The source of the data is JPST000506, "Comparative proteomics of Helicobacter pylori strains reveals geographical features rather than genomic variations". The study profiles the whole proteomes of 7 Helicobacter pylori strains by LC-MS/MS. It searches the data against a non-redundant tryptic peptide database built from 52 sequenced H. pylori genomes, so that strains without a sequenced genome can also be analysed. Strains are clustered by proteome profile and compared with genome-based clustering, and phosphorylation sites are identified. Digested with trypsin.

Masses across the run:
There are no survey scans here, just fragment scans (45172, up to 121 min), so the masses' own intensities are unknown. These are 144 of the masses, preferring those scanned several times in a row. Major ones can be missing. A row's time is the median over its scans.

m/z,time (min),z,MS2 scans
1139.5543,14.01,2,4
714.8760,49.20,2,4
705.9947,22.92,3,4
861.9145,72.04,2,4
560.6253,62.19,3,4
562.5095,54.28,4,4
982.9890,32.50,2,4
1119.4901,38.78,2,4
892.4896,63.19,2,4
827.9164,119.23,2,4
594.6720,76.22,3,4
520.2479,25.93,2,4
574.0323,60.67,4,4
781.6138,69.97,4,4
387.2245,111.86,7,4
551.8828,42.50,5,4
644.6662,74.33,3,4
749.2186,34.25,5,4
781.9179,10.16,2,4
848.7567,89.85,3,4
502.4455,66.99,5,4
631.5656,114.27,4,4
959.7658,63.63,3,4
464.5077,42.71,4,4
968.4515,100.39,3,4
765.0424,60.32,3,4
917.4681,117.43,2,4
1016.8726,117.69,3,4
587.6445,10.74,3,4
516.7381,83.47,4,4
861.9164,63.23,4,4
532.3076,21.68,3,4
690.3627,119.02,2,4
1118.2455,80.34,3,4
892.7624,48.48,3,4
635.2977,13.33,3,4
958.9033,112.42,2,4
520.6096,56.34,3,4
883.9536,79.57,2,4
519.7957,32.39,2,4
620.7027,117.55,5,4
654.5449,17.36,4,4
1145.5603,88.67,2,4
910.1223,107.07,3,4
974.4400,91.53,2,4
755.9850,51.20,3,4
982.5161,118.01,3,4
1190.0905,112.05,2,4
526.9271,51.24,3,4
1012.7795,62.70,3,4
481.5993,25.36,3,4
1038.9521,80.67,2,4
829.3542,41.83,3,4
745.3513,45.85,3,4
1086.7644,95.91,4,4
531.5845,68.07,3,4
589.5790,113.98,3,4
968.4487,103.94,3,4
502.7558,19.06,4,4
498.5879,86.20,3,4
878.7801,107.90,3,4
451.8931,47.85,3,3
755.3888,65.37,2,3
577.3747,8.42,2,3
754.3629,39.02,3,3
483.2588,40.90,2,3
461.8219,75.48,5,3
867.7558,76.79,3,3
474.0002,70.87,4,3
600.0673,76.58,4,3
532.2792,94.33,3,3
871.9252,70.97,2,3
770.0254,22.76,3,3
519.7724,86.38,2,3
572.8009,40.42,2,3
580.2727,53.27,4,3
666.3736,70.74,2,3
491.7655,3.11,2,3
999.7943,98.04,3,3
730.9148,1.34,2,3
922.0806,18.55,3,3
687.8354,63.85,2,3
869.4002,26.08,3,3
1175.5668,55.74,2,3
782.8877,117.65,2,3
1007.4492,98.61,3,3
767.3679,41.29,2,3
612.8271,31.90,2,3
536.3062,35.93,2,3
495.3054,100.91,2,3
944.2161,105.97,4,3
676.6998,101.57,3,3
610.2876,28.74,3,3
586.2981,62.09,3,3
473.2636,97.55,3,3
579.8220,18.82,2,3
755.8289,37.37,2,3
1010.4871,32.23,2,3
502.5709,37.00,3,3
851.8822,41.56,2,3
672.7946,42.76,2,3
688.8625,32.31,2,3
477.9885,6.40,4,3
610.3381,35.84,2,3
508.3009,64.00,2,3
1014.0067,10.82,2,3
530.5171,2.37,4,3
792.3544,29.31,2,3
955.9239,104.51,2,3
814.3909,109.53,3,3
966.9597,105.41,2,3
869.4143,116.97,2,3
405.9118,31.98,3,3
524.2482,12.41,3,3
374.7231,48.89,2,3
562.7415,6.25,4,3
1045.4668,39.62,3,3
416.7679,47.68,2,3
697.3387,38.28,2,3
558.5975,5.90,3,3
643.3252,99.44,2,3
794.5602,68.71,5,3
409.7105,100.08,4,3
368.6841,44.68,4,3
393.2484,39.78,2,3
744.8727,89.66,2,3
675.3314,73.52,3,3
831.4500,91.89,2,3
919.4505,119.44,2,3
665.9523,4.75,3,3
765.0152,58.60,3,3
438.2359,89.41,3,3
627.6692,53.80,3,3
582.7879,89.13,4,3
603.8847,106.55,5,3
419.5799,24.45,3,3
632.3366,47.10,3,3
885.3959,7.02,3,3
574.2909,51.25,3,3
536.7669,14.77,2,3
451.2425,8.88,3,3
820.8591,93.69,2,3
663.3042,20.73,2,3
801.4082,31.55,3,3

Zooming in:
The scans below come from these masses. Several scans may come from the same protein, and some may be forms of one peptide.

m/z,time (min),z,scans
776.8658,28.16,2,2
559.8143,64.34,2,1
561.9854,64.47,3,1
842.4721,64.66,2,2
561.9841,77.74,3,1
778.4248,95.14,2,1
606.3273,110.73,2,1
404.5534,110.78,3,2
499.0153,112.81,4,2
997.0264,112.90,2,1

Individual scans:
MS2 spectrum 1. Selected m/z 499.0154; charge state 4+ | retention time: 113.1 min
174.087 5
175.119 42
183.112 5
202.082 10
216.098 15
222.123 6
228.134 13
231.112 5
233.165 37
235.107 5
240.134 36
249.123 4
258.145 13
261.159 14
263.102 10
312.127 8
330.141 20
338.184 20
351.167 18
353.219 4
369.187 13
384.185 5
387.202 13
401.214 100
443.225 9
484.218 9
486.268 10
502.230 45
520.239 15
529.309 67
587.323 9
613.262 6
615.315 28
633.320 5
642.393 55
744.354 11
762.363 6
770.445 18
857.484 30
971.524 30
Best match: EKFDLEFLNSQIKPER (99%)
What each peak is: 174.087 internal-NS-CO, 175.119 y1, 202.082 internal-NS, 216.098 internal-SQ, 228.134 internal-LN, 233.165 internal-FL-CO, 235.107 internal-FD-CO, 240.134 b2-H2O, 258.145 b2, 261.159 internal-FL, 263.102 internal-FD, 312.127 internal-NSQ-H2O, 330.141 internal-NSQ, 384.185 y3-NH3, 387.202 b3-H2O, 401.214 y3, 443.225 internal-LNSQ, 486.268 y8++, 502.230 b4-H2O, 520.239 b4, 529.309 y4, 615.315 b5-H2O, 633.320 b5, 642.393 y5, 744.354 b6-H2O, 762.363 b6, 770.445 y6, 857.484 y7, 971.524 y8

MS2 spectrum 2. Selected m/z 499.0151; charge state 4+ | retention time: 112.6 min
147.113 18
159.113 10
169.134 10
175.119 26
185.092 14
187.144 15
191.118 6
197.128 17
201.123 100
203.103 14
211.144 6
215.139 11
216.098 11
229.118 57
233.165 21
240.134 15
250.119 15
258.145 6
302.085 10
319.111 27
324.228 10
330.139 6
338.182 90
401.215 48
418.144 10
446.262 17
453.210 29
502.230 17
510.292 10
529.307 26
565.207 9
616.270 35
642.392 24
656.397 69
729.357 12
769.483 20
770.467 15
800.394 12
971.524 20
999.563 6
Same precursor as scan 1. The peaks in common include scan 1's b2, y1, y3, y4, y5 and y8.
Best match: EKFDLEFLNSQIKPER (90%)
What each peak is: 175.119 y1, 240.134 b2-H2O, 258.145 b2, 330.139 internal-NSQ, 401.215 y3, 502.230 b4-H2O, 529.307 y4, 642.392 y5, 971.524 y8

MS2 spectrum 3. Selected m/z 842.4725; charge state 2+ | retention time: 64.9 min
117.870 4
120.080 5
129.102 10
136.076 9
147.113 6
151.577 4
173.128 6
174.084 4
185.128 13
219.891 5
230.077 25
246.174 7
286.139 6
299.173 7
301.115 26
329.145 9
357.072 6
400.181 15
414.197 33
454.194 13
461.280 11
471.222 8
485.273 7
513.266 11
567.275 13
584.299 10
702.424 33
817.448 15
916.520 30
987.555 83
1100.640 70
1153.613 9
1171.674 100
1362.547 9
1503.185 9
Best match: IANDVAIAVDQLGTRK (99%)
What each peak is: 129.102 y1-H2O, 147.113 y1, 185.128 b2, 230.077 internal-ND, 286.139 internal-DVA, 299.173 b3, 301.115 internal-AND, 329.145 internal-NDV, 400.181 internal-ANDV, 414.197 b4, 461.280 y4, 485.273 y9-H2O++, 513.266 b5, 567.275 b6-NH3, 584.299 b6, 702.424 y6, 817.448 y7, 916.520 y8, 987.555 y9, 1100.640 y10, 1171.674 y11

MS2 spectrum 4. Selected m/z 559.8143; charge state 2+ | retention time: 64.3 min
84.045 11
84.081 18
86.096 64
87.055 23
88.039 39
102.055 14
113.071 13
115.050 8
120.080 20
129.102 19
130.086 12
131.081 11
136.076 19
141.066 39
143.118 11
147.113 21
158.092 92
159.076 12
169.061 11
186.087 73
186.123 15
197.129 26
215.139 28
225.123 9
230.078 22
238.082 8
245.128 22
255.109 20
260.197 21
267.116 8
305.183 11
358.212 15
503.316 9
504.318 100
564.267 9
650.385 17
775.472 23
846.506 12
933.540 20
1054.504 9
Best match: NASAGTIPFLK (99%)
What each peak is: 84.081 Imm-K-NH3, 86.096 Imm-L/I, 87.055 a1, 120.080 Imm-F, 129.102 y1-H2O, 130.086 y1-NH3, 131.081 internal-AS-CO, 141.066 internal-AS-H2O, 147.113 y1, 158.092 a2, 159.076 internal-AS, 169.061 b2-NH3, 186.087 b2, 197.129 internal-TI-H2O, 215.139 internal-TI, 245.128 internal-PF, 255.109 b3-H2O, 260.197 y2, 358.212 internal-IPF, 504.318 y4, 775.472 y7, 846.506 y8, 933.540 y9

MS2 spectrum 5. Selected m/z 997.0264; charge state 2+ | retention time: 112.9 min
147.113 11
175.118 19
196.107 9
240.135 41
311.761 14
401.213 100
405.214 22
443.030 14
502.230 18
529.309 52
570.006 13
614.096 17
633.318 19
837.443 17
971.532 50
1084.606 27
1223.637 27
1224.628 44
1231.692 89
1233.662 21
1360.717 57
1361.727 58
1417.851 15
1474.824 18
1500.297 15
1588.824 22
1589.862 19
Same neutral mass as scan 1, at another charge and at about the same time. Recurring here: that scan's b5, y1, y3, y4 and y8.
Best match: EKFDLEFLNSQIKPER (99%)
What each peak is: 175.118 y1, 240.135 b2-H2O, 401.213 y3, 405.214 b3, 502.230 b4-H2O, 529.309 y4, 633.318 b5, 971.532 y8, 1084.606 y9, 1231.692 y10, 1360.717 y11, 1361.727 y11 13C, 1588.824 y13

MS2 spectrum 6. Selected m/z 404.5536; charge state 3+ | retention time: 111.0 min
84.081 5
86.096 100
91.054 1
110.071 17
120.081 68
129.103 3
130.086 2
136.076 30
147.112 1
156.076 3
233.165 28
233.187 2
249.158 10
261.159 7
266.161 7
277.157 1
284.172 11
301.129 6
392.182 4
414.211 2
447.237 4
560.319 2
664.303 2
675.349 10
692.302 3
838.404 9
Best match: LFLYDLYHK (99%)
What each peak is: 84.081 Imm-K-NH3, 86.096 Imm-L/I, 110.071 Imm-H, 120.081 Imm-F, 129.103 y1-H2O, 130.086 y1-NH3, 136.076 Imm-Y, 147.112 y1, 233.165 a2, 249.158 internal-LY-CO, 261.159 b2, 266.161 y2-H2O, 277.157 internal-LY, 284.172 y2, 301.129 internal-YH, 392.182 internal-LYD, 414.211 internal-LYH, 447.237 y3, 560.319 y4, 675.349 y5, 838.404 y6

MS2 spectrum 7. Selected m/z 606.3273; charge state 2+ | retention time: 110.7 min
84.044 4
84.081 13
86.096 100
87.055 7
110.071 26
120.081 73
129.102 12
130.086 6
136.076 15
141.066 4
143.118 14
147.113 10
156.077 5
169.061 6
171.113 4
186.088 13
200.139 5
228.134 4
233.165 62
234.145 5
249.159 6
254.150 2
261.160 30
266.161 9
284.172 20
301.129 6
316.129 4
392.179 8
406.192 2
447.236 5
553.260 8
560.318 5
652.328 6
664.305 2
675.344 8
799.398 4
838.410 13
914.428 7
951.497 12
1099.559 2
The same neutral mass as scan 6, in a different charge state and at about the same time. Shared peaks include scan 6's b2, y1, y2, y3, y4, y5 and y6.
Best match: LFLYDLYHK (99%)
What each peak is: 84.081 Imm-K-NH3, 86.096 Imm-L/I, 110.071 Imm-H, 120.081 Imm-F, 129.102 y1-H2O, 130.086 y1-NH3, 136.076 Imm-Y, 147.113 y1, 233.165 a2, 261.160 b2, 266.161 y2-H2O, 284.172 y2, 301.129 internal-YH, 392.179 internal-LYD, 447.236 y3, 560.318 y4, 652.328 b5, 675.344 y5, 838.410 y6, 951.497 y7
Probable second peptide in the scan: ANLDFVFGDSK/2 at m/z 606.80, with 186.088 b2, 234.145 y2, 406.192 y4, 553.260 y5, 799.398 y7, 914.428 y8

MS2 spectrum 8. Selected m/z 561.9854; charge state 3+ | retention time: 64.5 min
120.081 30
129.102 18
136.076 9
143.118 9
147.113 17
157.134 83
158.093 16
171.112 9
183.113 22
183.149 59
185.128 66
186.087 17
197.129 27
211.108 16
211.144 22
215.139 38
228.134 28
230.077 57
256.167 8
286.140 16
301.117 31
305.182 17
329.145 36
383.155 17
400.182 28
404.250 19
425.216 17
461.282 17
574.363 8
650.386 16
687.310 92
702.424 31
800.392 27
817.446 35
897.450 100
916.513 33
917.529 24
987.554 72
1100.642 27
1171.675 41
Same neutral mass as scan 3, in a different charge state and at about the same time. Recurring here: that scan's y1, y4, y6, y7, y8, y9, y10 and y11.
Best match: IANDVAIAVDQLGTRK (99%)
What each peak is: 129.102 y1-H2O, 147.113 y1, 157.134 a2, 185.128 b2, 256.167 internal-AIA, 286.140 internal-DVA, 329.145 internal-NDV, 400.182 internal-ANDV, 461.282 y4, 574.363 y5, 702.424 y6, 817.446 y7, 916.513 y8, 987.554 y9, 1100.642 y10, 1171.675 y11

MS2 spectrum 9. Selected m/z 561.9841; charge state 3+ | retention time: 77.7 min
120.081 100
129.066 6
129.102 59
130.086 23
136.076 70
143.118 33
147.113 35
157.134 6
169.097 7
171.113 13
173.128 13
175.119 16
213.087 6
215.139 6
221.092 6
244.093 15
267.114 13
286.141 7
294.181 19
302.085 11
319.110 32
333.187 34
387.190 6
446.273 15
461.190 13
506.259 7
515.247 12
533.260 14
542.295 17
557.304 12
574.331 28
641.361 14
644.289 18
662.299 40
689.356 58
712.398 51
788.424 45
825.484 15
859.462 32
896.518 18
Best match: KIANDVAIAVDQLGTR (99%)
What each peak is: 175.119 y1, 286.141 internal-DVA, 333.187 y3, 446.273 y4, 542.295 b5, 557.304 y5-NH3, 574.331 y5, 641.361 b6, 689.356 y6, 712.398 b7, 788.424 y7, 825.484 b8, 859.462 y8, 896.518 b9

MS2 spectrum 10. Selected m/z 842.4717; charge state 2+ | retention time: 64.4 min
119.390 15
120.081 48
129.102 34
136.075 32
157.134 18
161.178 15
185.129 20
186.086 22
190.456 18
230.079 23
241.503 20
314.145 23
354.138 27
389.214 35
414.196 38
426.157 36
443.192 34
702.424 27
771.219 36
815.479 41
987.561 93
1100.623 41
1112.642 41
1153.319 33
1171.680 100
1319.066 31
Same precursor as scan 3. The peaks in common include scan 3's b2, b4, y6, y9, y10 and y11.
Best match: IANDVAIAVDQLGTRK (90%)
What each peak is: 129.102 y1-H2O, 157.134 a2, 185.129 b2, 414.196 b4, 702.424 y6, 987.561 y9, 1100.623 y10, 1171.680 y11

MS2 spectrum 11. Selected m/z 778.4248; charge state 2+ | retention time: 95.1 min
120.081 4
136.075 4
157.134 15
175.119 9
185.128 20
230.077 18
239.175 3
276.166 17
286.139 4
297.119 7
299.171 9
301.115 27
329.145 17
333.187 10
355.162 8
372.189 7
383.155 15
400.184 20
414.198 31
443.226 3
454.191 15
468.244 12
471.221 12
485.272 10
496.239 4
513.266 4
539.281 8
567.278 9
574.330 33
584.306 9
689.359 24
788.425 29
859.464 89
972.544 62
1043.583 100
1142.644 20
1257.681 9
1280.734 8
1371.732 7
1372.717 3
Relative to scan 10, this peptide measures about 128.09 Da lighter. The peaks in common include scan 10's b2 and b4. Moved by the same mass: that scan's y6 to 574.330 (y5 here), y9 to 859.464 (y8 here), y10 to 972.544 (y9 here), y11 to 1043.583 (y10 here).
Best match: IANDVAIAVDQLGTR (99%)
What each peak is: 157.134 a2, 175.119 y1, 185.128 b2, 230.077 internal-ND, 276.166 y2, 286.139 internal-DVA, 299.171 b3, 301.115 internal-AND, 329.145 internal-NDV, 333.187 y3, 400.184 internal-ANDV, 414.198 b4, 485.272 a5, 496.239 b5-NH3, 513.266 b5, 567.278 b6-NH3, 574.330 y5, 584.306 b6, 689.359 y6, 788.425 y7, 859.464 y8, 972.544 y9, 1043.583 y10, 1142.644 y11, 1257.681 y12, 1371.732 y13

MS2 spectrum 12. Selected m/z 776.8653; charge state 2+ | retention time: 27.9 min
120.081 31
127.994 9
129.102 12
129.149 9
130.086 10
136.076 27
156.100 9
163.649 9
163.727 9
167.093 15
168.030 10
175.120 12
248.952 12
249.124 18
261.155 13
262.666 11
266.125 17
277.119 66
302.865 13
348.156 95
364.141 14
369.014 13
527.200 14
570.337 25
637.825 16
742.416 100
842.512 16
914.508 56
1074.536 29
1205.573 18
Best match: FEAMC(cam)ATPTLANAR (90%)
What each peak is: 120.081 Imm-F, 175.120 y1, 249.124 a2, 277.119 b2, 348.156 b3, 742.416 y7, 914.508 y9, 1074.536 y10, 1205.573 y11

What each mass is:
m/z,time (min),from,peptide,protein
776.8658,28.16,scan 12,FEAMC(cam)ATPTLANAR,nrdA
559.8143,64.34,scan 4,NASAGTIPFLK,nrdA
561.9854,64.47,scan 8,IANDVAIAVDQLGTRK,nrdA
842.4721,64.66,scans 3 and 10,IANDVAIAVDQLGTRK,nrdA
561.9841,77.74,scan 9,KIANDVAIAVDQLGTR,nrdA
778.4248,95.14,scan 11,IANDVAIAVDQLGTR,nrdA
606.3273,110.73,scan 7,LFLYDLYHK,nrdA
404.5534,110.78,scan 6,LFLYDLYHK,nrdA
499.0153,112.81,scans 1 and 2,EKFDLEFLNSQIKPER,nrdA
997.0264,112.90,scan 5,EKFDLEFLNSQIKPER,nrdA

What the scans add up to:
- Scans 1, 2, 3, 4, 5, 6, 7, 8, 9, 10, 11 and 12: 7 peptides of Ribonucleoside-diphosphate reductase subunit alpha (nrdA, Q9ZLF9). These scans cover residues 81-89, 118-133, 194-207 and 264-290 of its 788 residues.